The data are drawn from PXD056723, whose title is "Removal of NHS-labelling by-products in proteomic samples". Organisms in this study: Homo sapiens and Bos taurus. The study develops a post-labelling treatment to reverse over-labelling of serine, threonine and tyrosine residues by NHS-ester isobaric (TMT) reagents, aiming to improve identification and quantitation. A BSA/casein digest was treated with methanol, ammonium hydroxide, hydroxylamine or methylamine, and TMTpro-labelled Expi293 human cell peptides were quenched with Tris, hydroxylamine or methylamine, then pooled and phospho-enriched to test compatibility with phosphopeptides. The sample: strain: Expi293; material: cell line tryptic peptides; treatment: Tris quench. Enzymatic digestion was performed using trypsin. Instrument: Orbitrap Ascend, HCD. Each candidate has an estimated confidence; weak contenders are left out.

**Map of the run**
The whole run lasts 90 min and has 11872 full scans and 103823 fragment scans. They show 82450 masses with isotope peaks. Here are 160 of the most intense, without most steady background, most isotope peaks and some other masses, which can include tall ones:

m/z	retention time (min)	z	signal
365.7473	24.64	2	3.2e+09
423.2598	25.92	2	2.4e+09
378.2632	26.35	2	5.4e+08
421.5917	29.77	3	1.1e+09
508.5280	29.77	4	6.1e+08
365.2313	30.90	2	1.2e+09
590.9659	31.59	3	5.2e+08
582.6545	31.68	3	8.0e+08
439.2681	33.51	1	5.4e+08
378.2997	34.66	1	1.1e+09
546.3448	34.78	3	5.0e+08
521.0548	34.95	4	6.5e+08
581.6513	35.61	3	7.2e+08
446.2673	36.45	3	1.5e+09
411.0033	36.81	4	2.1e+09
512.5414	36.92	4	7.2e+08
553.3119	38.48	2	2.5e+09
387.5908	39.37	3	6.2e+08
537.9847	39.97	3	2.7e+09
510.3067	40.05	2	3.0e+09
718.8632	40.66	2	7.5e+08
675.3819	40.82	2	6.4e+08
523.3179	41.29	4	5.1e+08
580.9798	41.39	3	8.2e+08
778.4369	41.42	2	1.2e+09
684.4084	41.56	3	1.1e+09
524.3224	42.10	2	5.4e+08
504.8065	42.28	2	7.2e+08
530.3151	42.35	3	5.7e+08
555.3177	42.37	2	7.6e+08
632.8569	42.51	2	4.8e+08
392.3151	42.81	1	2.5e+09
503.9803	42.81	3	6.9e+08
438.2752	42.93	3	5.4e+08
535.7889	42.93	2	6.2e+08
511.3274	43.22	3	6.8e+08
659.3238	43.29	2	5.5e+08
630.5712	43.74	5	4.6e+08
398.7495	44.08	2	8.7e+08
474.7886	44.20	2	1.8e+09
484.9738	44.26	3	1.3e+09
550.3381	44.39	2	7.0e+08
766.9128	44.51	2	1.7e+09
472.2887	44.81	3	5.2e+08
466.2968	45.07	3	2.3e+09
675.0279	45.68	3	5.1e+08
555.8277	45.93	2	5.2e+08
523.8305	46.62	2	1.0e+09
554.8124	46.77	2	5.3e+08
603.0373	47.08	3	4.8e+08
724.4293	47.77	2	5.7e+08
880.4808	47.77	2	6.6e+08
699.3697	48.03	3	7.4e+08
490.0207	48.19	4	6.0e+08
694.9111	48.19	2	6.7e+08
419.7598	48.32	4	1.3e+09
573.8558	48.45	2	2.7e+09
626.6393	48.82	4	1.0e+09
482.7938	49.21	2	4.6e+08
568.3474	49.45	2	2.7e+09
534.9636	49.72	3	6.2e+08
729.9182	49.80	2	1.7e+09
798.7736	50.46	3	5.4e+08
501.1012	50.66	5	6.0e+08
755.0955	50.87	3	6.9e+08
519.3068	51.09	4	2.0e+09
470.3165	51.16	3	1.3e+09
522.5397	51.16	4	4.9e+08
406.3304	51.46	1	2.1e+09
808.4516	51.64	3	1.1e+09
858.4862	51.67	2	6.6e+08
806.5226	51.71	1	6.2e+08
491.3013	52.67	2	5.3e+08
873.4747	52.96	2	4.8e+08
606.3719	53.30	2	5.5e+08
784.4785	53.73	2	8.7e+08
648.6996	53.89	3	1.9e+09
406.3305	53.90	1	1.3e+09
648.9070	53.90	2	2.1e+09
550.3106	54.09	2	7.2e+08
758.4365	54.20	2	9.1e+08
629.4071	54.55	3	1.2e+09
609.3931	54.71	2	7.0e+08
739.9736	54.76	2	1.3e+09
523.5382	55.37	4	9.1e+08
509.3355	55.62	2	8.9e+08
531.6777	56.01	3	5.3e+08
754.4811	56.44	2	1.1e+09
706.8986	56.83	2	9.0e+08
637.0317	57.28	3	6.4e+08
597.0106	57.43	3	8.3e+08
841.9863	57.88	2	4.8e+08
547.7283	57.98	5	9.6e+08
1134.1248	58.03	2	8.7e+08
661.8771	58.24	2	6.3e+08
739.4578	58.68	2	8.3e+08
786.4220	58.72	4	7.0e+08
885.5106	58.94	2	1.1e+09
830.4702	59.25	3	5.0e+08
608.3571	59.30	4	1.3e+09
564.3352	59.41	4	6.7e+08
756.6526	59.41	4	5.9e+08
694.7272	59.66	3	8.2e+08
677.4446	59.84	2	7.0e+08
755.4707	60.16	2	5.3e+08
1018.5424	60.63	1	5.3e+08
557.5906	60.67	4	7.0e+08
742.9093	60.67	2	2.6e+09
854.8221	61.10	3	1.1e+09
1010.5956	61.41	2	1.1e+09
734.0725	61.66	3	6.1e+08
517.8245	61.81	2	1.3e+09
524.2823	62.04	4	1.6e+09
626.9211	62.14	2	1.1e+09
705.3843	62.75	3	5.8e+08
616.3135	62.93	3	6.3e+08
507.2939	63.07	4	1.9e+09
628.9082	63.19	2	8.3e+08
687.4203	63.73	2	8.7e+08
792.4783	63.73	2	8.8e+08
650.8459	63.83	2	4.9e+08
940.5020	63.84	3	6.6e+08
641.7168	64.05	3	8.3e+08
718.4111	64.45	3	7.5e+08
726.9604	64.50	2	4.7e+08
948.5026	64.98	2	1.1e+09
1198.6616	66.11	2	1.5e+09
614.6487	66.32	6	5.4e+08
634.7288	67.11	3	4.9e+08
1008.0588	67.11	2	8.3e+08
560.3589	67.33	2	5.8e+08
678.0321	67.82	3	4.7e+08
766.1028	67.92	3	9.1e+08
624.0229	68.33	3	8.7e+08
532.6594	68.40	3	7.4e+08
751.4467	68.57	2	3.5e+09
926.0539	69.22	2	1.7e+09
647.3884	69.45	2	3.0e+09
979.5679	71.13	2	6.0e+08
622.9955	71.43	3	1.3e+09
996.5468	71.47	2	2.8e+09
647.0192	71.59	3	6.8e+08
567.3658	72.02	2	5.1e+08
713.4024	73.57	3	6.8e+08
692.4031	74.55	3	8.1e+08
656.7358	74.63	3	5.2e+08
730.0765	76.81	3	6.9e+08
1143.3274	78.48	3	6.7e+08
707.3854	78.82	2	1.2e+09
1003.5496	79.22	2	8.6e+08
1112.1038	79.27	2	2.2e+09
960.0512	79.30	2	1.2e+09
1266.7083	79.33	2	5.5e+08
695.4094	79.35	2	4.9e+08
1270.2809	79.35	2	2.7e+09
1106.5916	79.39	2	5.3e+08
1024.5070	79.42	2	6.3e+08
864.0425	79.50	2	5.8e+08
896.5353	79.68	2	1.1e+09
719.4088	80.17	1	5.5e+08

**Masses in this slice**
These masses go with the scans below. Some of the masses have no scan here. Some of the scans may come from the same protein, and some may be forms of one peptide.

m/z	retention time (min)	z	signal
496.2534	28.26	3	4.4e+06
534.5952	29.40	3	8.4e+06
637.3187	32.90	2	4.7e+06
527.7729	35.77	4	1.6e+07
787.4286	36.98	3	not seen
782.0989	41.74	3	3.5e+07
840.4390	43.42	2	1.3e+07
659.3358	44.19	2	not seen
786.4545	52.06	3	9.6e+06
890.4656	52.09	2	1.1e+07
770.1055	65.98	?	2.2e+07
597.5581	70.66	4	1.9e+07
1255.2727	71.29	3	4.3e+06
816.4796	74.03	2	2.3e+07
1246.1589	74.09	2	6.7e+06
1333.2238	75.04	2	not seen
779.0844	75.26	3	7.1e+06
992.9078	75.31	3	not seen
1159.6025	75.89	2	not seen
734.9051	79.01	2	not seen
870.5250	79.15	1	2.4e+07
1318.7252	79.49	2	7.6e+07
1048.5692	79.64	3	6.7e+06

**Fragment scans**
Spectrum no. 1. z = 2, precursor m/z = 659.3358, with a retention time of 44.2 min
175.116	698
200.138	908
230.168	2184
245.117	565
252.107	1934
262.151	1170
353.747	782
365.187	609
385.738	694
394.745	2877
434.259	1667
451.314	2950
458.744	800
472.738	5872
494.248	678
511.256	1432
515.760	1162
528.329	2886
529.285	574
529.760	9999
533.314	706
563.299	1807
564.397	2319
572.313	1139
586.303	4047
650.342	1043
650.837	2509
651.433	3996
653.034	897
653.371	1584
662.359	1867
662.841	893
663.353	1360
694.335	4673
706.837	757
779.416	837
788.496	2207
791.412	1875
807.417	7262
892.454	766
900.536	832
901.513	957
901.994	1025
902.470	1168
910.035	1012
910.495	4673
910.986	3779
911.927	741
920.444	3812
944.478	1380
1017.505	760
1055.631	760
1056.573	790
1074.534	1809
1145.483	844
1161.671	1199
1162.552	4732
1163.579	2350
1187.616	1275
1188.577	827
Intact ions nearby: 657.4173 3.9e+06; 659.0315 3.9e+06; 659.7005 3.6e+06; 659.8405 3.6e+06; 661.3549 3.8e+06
Hits:
  (tmtpro)-EEMIHNLQ [moderate]
From: 26S proteasome non-ATPase regulatory subunit 12 (PSMD12, O00232), if the peptide is right
Peaks accounted for:
  365.187 internal IHN
  434.259 b1
  472.738 b5²⁺
  511.256 y4
  529.760 b6²⁺
  563.299 b2
  586.303 b7²⁺
  650.342 parent-H2O²⁺
  650.837 parent-NH3²⁺
  694.335 b3
  807.417 b4
  944.478 b5

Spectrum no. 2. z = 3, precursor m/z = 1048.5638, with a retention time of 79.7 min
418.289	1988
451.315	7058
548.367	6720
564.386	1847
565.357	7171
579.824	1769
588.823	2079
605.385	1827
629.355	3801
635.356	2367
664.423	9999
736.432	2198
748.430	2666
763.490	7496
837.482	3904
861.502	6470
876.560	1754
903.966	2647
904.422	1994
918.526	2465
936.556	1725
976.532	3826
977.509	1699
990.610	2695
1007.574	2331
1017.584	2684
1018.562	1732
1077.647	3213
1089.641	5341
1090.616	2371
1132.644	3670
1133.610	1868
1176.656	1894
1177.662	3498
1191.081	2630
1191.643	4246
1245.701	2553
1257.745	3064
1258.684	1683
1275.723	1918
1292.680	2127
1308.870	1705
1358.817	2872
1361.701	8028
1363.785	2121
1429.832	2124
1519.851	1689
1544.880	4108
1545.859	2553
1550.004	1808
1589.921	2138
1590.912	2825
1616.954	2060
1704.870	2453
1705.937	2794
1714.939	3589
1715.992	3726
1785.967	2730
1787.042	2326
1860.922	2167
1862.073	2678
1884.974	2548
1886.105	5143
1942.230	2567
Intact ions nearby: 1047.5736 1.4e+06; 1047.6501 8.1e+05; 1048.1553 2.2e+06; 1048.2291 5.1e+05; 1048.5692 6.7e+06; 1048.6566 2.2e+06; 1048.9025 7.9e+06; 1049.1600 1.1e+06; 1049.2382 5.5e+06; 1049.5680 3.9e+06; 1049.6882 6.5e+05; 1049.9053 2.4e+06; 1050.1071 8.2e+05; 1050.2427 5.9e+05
Hits:
  (tmtpro)-MAQLLDLSVDESEAFLSNLVVNK(tmtpro) [very high]
From: 26S proteasome non-ATPase regulatory subunit 12 (PSMD12, O00232)
Peaks accounted for:
  451.315 y1
  565.357 y2
  635.356 b3
  664.423 y3
  748.430 b4
  763.490 y4
  861.502 b5
  876.560 y5
  976.532 b6
  990.610 y6
  1077.647 y7
  1089.641 b7
  1133.610 y18-NH3²⁺
  1176.656 b8
  1258.684 b9-NH3
  1275.723 b9
  1519.851 y11-H2O

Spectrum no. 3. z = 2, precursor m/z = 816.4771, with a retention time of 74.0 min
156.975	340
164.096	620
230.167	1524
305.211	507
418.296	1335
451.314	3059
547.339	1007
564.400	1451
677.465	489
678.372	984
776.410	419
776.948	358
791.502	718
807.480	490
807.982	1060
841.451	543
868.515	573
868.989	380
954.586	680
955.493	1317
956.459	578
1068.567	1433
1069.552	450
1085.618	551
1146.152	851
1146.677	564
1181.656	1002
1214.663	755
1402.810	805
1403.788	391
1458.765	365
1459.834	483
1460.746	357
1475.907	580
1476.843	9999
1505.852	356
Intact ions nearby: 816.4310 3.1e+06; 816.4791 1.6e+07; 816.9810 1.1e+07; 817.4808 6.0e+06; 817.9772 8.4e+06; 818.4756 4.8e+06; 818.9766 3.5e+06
Hits:
  (tmtpro)-LEMYNILK(tmtpro) [very high]
From: Threonine--tRNA ligase 1, cytoplasmic (TARS1, P26639)
Peaks accounted for:
  305.211 cleaved tag
  418.296 b1
  451.314 y1
  547.339 b2
  564.400 y2
  678.372 b3
  807.480 parent-H2O²⁺
  807.982 parent-NH3²⁺
  841.451 b4
  954.586 y5
  955.493 b5
  1068.567 b6
  1085.618 y6
  1181.656 b7
  1214.663 y7

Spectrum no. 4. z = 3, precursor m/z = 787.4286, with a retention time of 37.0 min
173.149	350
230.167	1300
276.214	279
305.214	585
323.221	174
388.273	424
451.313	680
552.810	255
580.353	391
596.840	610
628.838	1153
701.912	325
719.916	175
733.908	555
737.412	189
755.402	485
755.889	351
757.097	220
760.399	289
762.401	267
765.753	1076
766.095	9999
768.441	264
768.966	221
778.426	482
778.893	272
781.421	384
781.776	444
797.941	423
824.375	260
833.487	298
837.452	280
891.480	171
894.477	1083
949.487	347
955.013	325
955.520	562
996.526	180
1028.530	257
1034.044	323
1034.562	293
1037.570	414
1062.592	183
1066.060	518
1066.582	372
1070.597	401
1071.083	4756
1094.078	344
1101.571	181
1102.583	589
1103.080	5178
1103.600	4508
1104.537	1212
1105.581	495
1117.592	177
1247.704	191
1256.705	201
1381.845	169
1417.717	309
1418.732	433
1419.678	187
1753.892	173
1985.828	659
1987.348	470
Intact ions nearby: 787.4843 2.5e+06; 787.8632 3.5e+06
Hits:
  (tmtpro)-M(ox)GGEEK(tmtpro)PIGAGEEK(tmtpro) [high]
From: Threonine--tRNA ligase 1, cytoplasmic (TARS1, P26639)
Peaks accounted for:
  305.214 cleaved tag
  451.313 y1
  552.810 y8²⁺
  580.353 y2
  628.838 b6²⁺
  733.908 b8²⁺
  762.401 b9²⁺
  766.095 parent-CH4SO³⁺
  768.966 y9²⁺
  781.421 parent-H2O³⁺
  781.776 parent-NH3³⁺
  797.941 b10²⁺
  824.375 b5
  833.487 y10²⁺
  837.452 y5
  894.477 y6
  955.013 y13²⁺
  955.520 y13²⁺+i

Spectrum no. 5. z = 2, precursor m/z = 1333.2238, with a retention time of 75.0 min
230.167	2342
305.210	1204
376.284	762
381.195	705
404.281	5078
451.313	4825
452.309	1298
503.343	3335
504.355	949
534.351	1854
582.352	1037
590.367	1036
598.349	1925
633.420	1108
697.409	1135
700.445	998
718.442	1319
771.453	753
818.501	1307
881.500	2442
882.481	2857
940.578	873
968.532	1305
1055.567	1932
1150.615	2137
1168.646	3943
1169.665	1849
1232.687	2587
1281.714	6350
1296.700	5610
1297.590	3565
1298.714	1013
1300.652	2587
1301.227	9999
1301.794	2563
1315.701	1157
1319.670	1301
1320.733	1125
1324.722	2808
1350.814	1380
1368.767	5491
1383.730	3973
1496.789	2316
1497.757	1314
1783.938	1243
Hits:
  (tmtpro)-VVSQYSSLLSPM(ox)SVNAVMK(tmtpro) via the M+1 peak [high]
From: T-complex protein 1 subunit delta (CCT4, P50991)
Peaks accounted for:
  305.210 cleaved tag
  376.284 a1
  404.281 b1
  451.313 y1
  503.343 b2
  582.352 y2
  718.442 b4
  881.500 b5
  968.532 b6
  1055.567 b7
  1150.615 b8-H2O
  1168.646 b8
  1232.687 y9-CH4SO
  1281.714 b9
  1296.700 y9
  1368.767 b10
  1383.730 y10
  1496.789 y11
  1783.938 y14

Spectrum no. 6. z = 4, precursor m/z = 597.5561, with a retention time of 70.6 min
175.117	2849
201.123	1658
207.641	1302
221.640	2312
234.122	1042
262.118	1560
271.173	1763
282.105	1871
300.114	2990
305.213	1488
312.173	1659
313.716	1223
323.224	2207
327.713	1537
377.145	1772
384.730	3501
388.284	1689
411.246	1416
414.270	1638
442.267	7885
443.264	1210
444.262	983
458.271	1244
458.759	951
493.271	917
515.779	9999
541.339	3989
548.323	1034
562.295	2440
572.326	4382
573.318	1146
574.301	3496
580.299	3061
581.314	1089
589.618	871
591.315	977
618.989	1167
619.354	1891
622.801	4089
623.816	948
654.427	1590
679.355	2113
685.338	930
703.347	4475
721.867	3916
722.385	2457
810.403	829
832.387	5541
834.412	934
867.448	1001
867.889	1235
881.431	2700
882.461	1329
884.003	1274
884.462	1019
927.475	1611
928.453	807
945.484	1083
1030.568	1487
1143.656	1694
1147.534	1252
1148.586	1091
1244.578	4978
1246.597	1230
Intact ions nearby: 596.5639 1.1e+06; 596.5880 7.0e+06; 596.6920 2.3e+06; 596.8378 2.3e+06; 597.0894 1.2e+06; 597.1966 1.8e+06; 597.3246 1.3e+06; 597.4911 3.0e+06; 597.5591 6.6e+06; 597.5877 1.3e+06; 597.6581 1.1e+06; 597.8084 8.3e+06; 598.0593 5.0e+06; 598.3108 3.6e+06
Hits:
  (tmtpro)-HVINFDLPSDIEEYVHR [very high]
From: ATP-dependent RNA helicase DDX3X (DDX3X, O00571) (or a close relative)
Peaks accounted for:
  175.117 y1
  221.640 b1²⁺
  234.122 internal NF-CO
  262.118 internal NF
  271.173 b2²⁺
  305.213 cleaved tag
  312.173 y2
  327.713 b3²⁺
  377.145 internal NFD
  411.246 y3
  414.270 a1
  442.267 b1
  458.271 b5²⁺
  515.779 b6²⁺
  541.339 b2
  572.326 b7²⁺
  574.301 y4
  622.801 y10²⁺
  654.427 b3
  685.338 y5-H2O
  703.347 y5
  810.403 y13²⁺
  832.387 y6
  927.475 y7-H2O
  928.453 y7-NH3
  945.484 y7
  1030.568 b6
  1143.656 b7
  1147.534 y9
  1244.578 y10

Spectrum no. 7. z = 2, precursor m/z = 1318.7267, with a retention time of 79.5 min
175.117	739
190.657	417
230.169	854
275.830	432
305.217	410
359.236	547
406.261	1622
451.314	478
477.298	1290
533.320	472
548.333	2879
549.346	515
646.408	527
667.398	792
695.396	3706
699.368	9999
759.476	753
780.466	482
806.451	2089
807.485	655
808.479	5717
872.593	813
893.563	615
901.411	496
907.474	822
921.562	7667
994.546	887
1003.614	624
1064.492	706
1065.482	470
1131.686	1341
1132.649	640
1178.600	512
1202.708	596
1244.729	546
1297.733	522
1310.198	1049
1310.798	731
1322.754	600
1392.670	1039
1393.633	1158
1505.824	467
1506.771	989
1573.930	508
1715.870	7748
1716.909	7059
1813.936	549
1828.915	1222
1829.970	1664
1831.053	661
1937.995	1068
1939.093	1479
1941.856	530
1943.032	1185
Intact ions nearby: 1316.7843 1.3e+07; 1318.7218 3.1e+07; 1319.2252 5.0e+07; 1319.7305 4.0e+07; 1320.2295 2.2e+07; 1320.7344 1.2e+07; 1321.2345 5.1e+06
Hits:
  (tmtpro)-TAAFLLPILSQIYSDGPGEALR [very high]
From: ATP-dependent RNA helicase DDX3X (DDX3X, O00571)
Peaks accounted for:
  175.117 y1
  359.236 y3
  406.261 b1
  477.298 b2
  548.333 b3
  667.398 a4
  695.396 b4
  699.368 y7
  808.479 b5
  893.563 a6
  901.411 y9
  921.562 b6
  1064.492 y10
  1131.686 b8
  1310.198 parent-NH3²⁺
  1392.670 y13
  1715.870 y16

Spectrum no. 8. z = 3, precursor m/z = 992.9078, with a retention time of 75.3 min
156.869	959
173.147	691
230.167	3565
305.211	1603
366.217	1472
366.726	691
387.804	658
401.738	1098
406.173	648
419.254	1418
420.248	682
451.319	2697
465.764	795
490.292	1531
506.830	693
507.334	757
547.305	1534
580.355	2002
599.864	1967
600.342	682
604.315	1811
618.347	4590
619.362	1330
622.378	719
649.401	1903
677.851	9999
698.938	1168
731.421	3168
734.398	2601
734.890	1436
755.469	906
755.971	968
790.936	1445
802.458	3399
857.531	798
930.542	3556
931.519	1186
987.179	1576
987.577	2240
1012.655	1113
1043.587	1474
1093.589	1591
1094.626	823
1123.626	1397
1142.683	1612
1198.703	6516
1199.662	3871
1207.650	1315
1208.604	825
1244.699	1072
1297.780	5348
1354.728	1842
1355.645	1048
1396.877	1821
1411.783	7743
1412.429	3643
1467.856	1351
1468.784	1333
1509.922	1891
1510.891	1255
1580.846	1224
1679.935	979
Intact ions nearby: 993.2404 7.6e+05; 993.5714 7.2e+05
Hits:
  (tmtpro)-NAQLAQYNFILVVGEK(tmtpro)EK(tmtpro) [very high]
From: Threonine--tRNA ligase 1, cytoplasmic (TARS1, P26639) (or a close relative)
Peaks accounted for:
  305.211 cleaved tag
  419.254 b1
  451.319 y1
  490.292 b2
  506.830 y3²⁺
  507.334 y3²⁺+i
  580.355 y2
  599.864 y5²⁺
  600.342 b3-H2O
  618.347 b3
  649.401 y6²⁺
  698.938 y7²⁺
  731.421 b4
  755.469 y8²⁺
  755.971 y8²⁺+i
  802.458 b5
  930.542 b6
  1012.655 y3
  1093.589 b7
  1198.703 y5
  1207.650 b8
  1297.780 y6
  1354.728 b9
  1396.877 y7
  1509.922 y8
  1580.846 b11
  1679.935 b12

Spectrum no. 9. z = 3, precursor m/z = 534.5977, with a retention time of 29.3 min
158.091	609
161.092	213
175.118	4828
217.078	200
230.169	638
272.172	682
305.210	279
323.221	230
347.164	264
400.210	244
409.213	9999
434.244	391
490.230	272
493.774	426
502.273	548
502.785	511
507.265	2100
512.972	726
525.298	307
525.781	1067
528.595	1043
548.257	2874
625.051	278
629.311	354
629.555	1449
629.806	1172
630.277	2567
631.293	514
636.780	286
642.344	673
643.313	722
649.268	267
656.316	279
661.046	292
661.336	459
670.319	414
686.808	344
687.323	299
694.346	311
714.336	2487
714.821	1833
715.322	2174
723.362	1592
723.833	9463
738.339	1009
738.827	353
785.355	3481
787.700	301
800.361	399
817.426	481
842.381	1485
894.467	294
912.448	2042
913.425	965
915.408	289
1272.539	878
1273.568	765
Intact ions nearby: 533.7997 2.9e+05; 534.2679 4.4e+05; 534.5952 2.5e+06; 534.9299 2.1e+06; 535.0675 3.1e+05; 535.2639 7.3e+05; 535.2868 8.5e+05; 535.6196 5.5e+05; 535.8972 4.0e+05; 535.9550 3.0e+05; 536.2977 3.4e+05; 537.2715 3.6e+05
Hits:
  (tmtpro)-SDYDGIGSRGDR [high]
From: ATP-dependent RNA helicase DDX3X (DDX3X, O00571)
Peaks accounted for:
  158.091 y1-NH3
  175.118 y1
  305.210 cleaved tag
  347.164 y3
  400.210 y8-H2O²⁺
  409.213 y8²⁺
  507.265 b2
  528.595 parent-H2O³⁺
  548.257 y10²⁺
  629.311 y6-H2O
  642.344 a3
  714.336 b11²⁺
  785.355 b4
  817.426 y8
  842.381 b5
  915.408 y9-NH3

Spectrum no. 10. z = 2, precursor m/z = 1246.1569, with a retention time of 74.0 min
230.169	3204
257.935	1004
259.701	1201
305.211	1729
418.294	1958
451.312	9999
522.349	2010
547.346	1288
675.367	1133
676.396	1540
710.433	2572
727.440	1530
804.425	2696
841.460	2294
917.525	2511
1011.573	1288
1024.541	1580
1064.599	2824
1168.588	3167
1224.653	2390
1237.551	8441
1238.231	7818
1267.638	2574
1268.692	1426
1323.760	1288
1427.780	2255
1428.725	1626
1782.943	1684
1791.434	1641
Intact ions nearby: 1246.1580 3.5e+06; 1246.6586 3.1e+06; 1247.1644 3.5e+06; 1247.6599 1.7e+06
Hits:
  (tmtpro)-LEQELFSGGNTGINFEK(tmtpro) [high]
From: ATP-dependent RNA helicase DDX3X (DDX3X, O00571) (or a close relative)
Peaks accounted for:
  305.211 cleaved tag
  418.294 b1
  451.312 y1
  547.346 b2
  727.440 y3
  841.460 y4
  917.525 b5
  1011.573 y6
  1064.599 b6

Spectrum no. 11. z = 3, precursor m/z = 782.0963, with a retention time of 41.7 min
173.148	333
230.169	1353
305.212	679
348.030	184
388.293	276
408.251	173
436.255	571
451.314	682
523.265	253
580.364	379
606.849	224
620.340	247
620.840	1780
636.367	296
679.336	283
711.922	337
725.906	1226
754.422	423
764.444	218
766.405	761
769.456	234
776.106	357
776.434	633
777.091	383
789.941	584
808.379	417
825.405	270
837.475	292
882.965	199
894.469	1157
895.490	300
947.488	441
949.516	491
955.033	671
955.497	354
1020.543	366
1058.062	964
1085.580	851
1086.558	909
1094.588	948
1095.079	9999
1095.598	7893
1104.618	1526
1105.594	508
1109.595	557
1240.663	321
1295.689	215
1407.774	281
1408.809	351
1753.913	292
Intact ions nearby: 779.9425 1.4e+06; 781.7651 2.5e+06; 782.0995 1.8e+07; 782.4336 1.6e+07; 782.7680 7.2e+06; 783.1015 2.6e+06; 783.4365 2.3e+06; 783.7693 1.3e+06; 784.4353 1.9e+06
Against scan 4, the neutral mass is about 16.00 Da lighter. Recurring here: scan 4's y1, y2, y6 and y13²⁺. Shifted by that mass, divided by the ion's charge: that scan's b5 to 808.379, b6²⁺ to 620.840, b8²⁺ to 725.906, b10²⁺ to 789.941.
Hits:
  (tmtpro)-MGGEEK(tmtpro)PIGAGEEK(tmtpro) [very high]
From: Threonine--tRNA ligase 1, cytoplasmic (TARS1, P26639)
Peaks accounted for:
  305.212 cleaved tag
  408.251 a1
  436.255 b1
  451.314 y1
  580.364 y2
  620.840 b6²⁺
  679.336 b4
  725.906 b8²⁺
  754.422 b9²⁺
  776.106 parent-H2O³⁺
  776.434 parent-NH3³⁺
  789.941 b10²⁺
  808.379 b5
  837.475 y5
  882.965 b12²⁺
  894.469 y6
  947.488 b13²⁺
  955.033 y13²⁺
  1104.618 y8
  1240.663 b6

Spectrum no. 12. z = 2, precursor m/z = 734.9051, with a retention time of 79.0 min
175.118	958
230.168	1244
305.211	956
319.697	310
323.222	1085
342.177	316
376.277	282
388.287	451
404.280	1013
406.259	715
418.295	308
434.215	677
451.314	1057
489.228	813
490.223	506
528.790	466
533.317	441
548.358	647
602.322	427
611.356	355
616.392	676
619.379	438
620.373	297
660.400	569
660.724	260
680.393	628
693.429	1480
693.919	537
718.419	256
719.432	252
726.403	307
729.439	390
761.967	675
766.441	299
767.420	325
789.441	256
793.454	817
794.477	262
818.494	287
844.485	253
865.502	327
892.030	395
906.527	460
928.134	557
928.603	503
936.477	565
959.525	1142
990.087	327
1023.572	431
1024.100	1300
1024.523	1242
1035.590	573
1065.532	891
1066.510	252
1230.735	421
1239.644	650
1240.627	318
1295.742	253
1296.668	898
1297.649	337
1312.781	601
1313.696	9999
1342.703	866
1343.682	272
Hits:
  (tmtpro)-VEFILEQMR [high]
From: 26S proteasome non-ATPase regulatory subunit 12 (PSMD12, O00232)
Peaks accounted for:
  175.118 y1
  305.211 cleaved tag
  404.280 b1
  434.215 y3
  533.317 b2
  680.393 b3
  726.403 parent-NH3²⁺
  936.477 y7
  1035.590 b6
  1065.532 y8

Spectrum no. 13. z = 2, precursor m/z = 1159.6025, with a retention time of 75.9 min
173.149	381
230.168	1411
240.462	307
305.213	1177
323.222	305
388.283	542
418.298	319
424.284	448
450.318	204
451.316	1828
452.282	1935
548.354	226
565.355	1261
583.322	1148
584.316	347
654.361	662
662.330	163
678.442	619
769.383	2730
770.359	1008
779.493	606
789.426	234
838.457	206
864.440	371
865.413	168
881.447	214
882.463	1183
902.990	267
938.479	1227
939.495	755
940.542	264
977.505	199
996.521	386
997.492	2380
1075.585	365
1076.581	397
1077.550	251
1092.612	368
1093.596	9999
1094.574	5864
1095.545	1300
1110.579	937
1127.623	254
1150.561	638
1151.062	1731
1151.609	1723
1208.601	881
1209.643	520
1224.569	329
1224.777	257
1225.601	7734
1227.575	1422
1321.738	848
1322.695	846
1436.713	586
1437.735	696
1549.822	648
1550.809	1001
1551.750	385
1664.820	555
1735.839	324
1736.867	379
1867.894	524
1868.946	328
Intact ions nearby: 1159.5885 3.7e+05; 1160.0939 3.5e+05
Hits:
  (tmtpro)-FMADIDLDPGC(cam)TLNK(tmtpro) [high]
From: Threonine--tRNA ligase 1, cytoplasmic (TARS1, P26639)
Peaks accounted for:
  305.213 cleaved tag
  424.284 a1
  451.316 y1
  452.282 b1
  565.355 y2
  583.322 b2
  654.361 b3
  678.442 y3
  769.383 b4
  779.493 y4
  864.440 b5-H2O
  882.463 b5
  996.521 y6
  997.492 b6
  1075.585 y7-H2O
  1076.581 y7-NH3
  1093.596 y7
  1110.579 b7
  1151.062 parent-NH3²⁺
  1208.601 y8
  1225.601 b8
  1436.713 y10
  1549.822 y11
  1664.820 y12
  1735.839 b13-H2O
  1867.894 b14

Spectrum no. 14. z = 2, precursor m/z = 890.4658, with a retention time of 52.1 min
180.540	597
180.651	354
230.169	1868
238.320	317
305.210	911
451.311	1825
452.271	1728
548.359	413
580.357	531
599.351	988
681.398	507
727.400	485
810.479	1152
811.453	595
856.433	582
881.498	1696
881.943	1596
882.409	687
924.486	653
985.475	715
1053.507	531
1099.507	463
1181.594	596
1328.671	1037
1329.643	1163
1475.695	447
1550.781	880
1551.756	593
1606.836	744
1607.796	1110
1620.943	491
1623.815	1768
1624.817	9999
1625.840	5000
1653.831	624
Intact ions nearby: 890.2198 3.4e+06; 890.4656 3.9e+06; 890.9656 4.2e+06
Hits:
  (tmtpro)-FFQEENTEK(tmtpro) [very high]
From: 26S proteasome non-ATPase regulatory subunit 12 (PSMD12, O00232)
Peaks accounted for:
  451.311 y1
  580.357 y2
  599.351 b2
  681.398 y3
  727.400 b3
  856.433 b4
  881.943 parent-NH3²⁺
  924.486 y5
  985.475 b5
  1181.594 y7
  1328.671 y8
  1329.643 b8

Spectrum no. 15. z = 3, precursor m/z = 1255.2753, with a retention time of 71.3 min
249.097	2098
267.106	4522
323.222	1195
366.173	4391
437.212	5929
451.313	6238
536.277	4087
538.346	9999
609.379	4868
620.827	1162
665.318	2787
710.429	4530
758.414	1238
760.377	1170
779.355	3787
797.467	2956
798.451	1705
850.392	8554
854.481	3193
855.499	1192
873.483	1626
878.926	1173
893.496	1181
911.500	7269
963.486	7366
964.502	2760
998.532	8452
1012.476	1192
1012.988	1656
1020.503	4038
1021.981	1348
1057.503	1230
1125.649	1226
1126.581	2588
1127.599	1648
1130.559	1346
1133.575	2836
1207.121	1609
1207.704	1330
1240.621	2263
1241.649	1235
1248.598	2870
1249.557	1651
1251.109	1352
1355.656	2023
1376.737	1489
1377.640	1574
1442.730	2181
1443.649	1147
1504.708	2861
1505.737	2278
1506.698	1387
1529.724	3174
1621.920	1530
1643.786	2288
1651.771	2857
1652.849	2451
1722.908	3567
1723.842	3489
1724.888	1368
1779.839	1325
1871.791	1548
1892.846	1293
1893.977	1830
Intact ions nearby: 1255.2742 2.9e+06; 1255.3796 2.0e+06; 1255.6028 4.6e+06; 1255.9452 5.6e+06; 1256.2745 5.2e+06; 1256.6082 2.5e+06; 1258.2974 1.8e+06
Hits:
  (ac)-SHVAVENALGLDQQFAGLDLNSSDNQSGGSTASK(tmtpro) [very high]
From: ATP-dependent RNA helicase DDX3X (DDX3X, O00571)
Peaks accounted for:
  249.097 b2-H2O
  267.106 b2
  366.173 b3
  437.212 b4
  451.313 y1
  536.277 b5
  538.346 y2
  609.379 y3
  620.827 y10²⁺
  665.318 b6
  710.429 y4
  779.355 b7
  797.467 y5
  850.392 b8
  854.481 y6
  878.926 y15²⁺
  893.496 y7-H2O
  911.500 y7
  963.486 b9
  998.532 y8
  1012.476 y18-H2O²⁺
  1012.988 y18-NH3²⁺
  1020.503 b10
  1126.581 y9
  1130.559 y20²⁺
  1133.575 b11
  1240.621 y10
  1248.598 b12
  1355.656 y11
  1504.708 b14
  1529.724 y13
  1643.786 y14
  1651.771 b15
  1779.839 b17

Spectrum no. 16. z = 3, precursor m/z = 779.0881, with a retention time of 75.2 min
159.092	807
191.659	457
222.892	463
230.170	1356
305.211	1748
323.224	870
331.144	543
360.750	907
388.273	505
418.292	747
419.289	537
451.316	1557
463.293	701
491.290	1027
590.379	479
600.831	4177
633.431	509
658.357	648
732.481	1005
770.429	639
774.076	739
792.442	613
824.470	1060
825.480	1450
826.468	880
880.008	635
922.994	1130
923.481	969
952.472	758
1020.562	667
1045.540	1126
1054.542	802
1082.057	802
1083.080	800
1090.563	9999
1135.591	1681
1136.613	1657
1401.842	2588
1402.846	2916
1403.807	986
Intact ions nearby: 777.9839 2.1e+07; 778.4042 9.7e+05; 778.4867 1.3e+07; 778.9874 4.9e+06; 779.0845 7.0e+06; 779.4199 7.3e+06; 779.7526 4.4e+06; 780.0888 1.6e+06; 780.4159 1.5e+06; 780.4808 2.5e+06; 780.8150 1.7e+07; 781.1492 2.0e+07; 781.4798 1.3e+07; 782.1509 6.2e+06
Hits:
  (tmtpro)-WSTLVEDYGMELRK(tmtpro) [high]
From: 26S proteasome non-ATPase regulatory subunit 12 (PSMD12, O00232)
Peaks accounted for:
  159.092 Imm-W
  305.211 cleaved tag
  360.750 y3²⁺
  451.316 y1
  463.293 a1
  491.290 b1
  600.831 y7²⁺
  658.357 y8²⁺
  792.442 b4
  922.994 y13²⁺
  1020.562 b6
  1135.591 b7

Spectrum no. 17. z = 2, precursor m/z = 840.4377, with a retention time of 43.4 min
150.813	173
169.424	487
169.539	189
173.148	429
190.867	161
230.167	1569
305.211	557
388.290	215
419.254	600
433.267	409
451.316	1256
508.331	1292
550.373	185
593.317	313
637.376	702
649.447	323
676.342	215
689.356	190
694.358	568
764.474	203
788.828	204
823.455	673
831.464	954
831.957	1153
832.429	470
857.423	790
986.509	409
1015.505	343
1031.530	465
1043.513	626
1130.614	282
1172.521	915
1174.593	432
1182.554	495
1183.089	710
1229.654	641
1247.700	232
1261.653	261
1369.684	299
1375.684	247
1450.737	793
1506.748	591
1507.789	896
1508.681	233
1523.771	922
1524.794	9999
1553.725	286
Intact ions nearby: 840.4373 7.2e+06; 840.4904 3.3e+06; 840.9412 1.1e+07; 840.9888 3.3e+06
Hits:
  (tmtpro)-NSSTYWEGK(tmtpro) [very high]
From: Threonine--tRNA ligase 1, cytoplasmic (TARS1, P26639)
Peaks accounted for:
  305.211 cleaved tag
  419.254 b1
  451.316 y1
  508.331 y2
  593.317 b3
  637.376 y3
  676.342 b4-H2O
  694.358 b4
  823.455 y4
  857.423 b5
  986.509 y5
  1015.505 a6
  1043.513 b6
  1174.593 y7

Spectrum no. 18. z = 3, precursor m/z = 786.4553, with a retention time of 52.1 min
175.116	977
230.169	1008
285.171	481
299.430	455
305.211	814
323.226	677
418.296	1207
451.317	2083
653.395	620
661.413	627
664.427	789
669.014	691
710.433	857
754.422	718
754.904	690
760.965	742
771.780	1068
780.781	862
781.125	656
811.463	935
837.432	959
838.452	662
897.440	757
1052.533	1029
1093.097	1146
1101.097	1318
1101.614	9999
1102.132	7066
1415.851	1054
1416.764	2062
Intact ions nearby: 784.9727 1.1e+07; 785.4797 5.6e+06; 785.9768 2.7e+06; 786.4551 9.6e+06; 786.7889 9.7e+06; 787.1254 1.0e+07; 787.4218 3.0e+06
Hits:
  (tmtpro)-ILNEK(tmtpro)VNTPTTTVYR [high]
From: Threonine--tRNA ligase 1, cytoplasmic (TARS1, P26639)
Peaks accounted for:
  175.116 y1
  305.211 cleaved tag
  418.296 b1
  710.433 b7²⁺
  760.965 b8²⁺
  780.781 parent-NH3³⁺
  837.432 y7
  1052.533 y9

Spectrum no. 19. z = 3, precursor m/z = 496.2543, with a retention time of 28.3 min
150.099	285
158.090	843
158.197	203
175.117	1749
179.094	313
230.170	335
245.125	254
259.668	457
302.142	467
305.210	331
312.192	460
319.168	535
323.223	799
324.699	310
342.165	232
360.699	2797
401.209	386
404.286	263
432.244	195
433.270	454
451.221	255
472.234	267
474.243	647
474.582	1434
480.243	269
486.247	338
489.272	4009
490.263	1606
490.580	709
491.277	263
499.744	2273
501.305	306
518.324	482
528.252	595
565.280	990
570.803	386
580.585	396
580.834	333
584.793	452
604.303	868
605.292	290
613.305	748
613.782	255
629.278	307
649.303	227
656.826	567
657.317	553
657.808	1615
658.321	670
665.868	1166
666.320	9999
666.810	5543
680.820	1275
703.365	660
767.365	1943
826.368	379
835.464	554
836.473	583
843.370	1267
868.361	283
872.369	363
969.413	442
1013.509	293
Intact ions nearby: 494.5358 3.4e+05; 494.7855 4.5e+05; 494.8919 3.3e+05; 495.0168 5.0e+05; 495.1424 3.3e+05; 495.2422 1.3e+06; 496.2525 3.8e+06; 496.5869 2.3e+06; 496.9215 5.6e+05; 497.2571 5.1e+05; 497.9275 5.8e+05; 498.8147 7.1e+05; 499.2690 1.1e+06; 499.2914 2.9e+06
Hits:
  (tmtpro)-GRSDYDGIGSR [very high]
From: ATP-dependent RNA helicase DDX3X (DDX3X, O00571)
Peaks accounted for:
  158.090 y1-NH3
  175.117 y1
  245.125 y2-NH3
  259.668 b2²⁺
  302.142 y3-NH3
  305.210 cleaved tag
  319.168 y3
  360.699 b4²⁺
  489.272 y5
  490.580 parent-NH3³⁺
  499.744 b6²⁺
  501.305 b2-NH3
  518.324 b2
  528.252 b7²⁺
  584.793 b8²⁺
  604.303 y6
  613.305 b9²⁺
  656.826 b10²⁺
  703.365 b4-NH3
  767.365 y7
  969.413 y9

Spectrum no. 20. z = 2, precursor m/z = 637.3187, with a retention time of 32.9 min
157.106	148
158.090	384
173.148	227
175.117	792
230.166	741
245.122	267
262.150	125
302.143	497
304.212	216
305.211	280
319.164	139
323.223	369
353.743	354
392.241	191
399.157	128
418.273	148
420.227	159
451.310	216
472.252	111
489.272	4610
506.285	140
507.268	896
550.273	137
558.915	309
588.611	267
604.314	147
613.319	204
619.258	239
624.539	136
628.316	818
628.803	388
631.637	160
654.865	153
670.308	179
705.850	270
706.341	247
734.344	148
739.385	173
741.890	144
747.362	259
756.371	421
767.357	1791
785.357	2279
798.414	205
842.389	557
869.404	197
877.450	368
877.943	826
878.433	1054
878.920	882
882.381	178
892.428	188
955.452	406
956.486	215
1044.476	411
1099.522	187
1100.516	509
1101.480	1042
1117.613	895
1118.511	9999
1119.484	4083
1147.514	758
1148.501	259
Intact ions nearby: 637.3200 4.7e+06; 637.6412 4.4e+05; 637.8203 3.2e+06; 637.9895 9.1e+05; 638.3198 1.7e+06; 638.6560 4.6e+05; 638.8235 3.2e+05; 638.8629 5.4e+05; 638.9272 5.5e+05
Against scan 19, this peptide measures about 213.12 Da lighter. The peaks in common include scan 19's y1, y3, y5, y6 and y7.
Hits:
  (tmtpro)-SDYDGIGSR [very high]
From: ATP-dependent RNA helicase DDX3X (DDX3X, O00571)
Peaks accounted for:
  157.106 y1-H2O
  158.090 y1-NH3
  175.117 y1
  245.122 y2-NH3
  262.150 y2
  302.143 y3-NH3
  305.211 cleaved tag
  319.164 y3
  392.241 b1
  472.252 y5-NH3
  489.272 y5
  507.268 b2
  604.314 y6
  628.316 parent-H2O²⁺
  628.803 parent-NH3²⁺
  767.357 y7
  785.357 b4
  842.389 b5
  882.381 y8
  955.452 b6
  1099.522 b8

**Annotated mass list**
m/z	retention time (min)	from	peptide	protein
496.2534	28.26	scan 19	(tmtpro)-GRSDYDGIGSR	DDX3X
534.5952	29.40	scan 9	(tmtpro)-SDYDGIGSRGDR	DDX3X
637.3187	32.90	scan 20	(tmtpro)-SDYDGIGSR	DDX3X
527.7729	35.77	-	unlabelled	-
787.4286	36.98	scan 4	(tmtpro)-M(ox)GGEEK(tmtpro)PIGAGEEK(tmtpro)	TARS1
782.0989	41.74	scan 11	(tmtpro)-MGGEEK(tmtpro)PIGAGEEK(tmtpro)	TARS1
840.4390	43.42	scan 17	(tmtpro)-NSSTYWEGK(tmtpro)	TARS1
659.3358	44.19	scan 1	(tmtpro)-EEMIHNLQ (uncertain)	PSMD12, if the peptide is right
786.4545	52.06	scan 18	(tmtpro)-ILNEK(tmtpro)VNTPTTTVYR	TARS1
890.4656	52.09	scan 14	(tmtpro)-FFQEENTEK(tmtpro)	PSMD12
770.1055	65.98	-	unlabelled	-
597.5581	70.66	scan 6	(tmtpro)-HVINFDLPSDIEEYVHR	DDX3X (or a close relative)
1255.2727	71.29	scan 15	(ac)-SHVAVENALGLDQQFAGLDLNSSDNQSGGSTASK(tmtpro)	DDX3X
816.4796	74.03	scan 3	(tmtpro)-LEMYNILK(tmtpro)	TARS1
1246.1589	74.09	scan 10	(tmtpro)-LEQELFSGGNTGINFEK(tmtpro)	DDX3X (or a close relative)
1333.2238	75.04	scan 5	(tmtpro)-VVSQYSSLLSPM(ox)SVNAVMK(tmtpro) via the M+1 peak	CCT4
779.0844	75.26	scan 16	(tmtpro)-WSTLVEDYGMELRK(tmtpro)	PSMD12
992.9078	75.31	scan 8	(tmtpro)-NAQLAQYNFILVVGEK(tmtpro)EK(tmtpro)	TARS1 (or a close relative)
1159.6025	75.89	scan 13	(tmtpro)-FMADIDLDPGC(cam)TLNK(tmtpro)	TARS1
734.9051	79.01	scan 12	(tmtpro)-VEFILEQMR	PSMD12
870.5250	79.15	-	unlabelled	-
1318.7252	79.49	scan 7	(tmtpro)-TAAFLLPILSQIYSDGPGEALR	DDX3X
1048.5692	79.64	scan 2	(tmtpro)-MAQLLDLSVDESEAFLSNLVVNK(tmtpro)	PSMD12

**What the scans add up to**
- Scans 2, 12, 14 and 16: 4 peptides of 26S proteasome non-ATPase regulatory subunit 12 (PSMD12, O00232). These scans cover residues 183-191, 213-221, 317-330 and 378-400 of its 456 residues. Scan 1 may belong here too.
- Scans 3, 4, 8, 11, 13, 17 and 18: 6 peptides of Threonine--tRNA ligase 1, cytoplasmic (TARS1, P26639). These scans cover residues 13-26, 58-65, 239-253, 280-288, 646-660 and 664-681 of its 723 residues. 1 of the peptides could also come from a close relative.
- Scans 6, 7, 9, 10, 15, 19 and 20: 7 peptides of ATP-dependent RNA helicase DDX3X (DDX3X, O00571). These scans cover residues 2-35, 100-113, 146-162, 231-252 and 512-528 of its 662 residues. 2 of the peptides could also come from a close relative.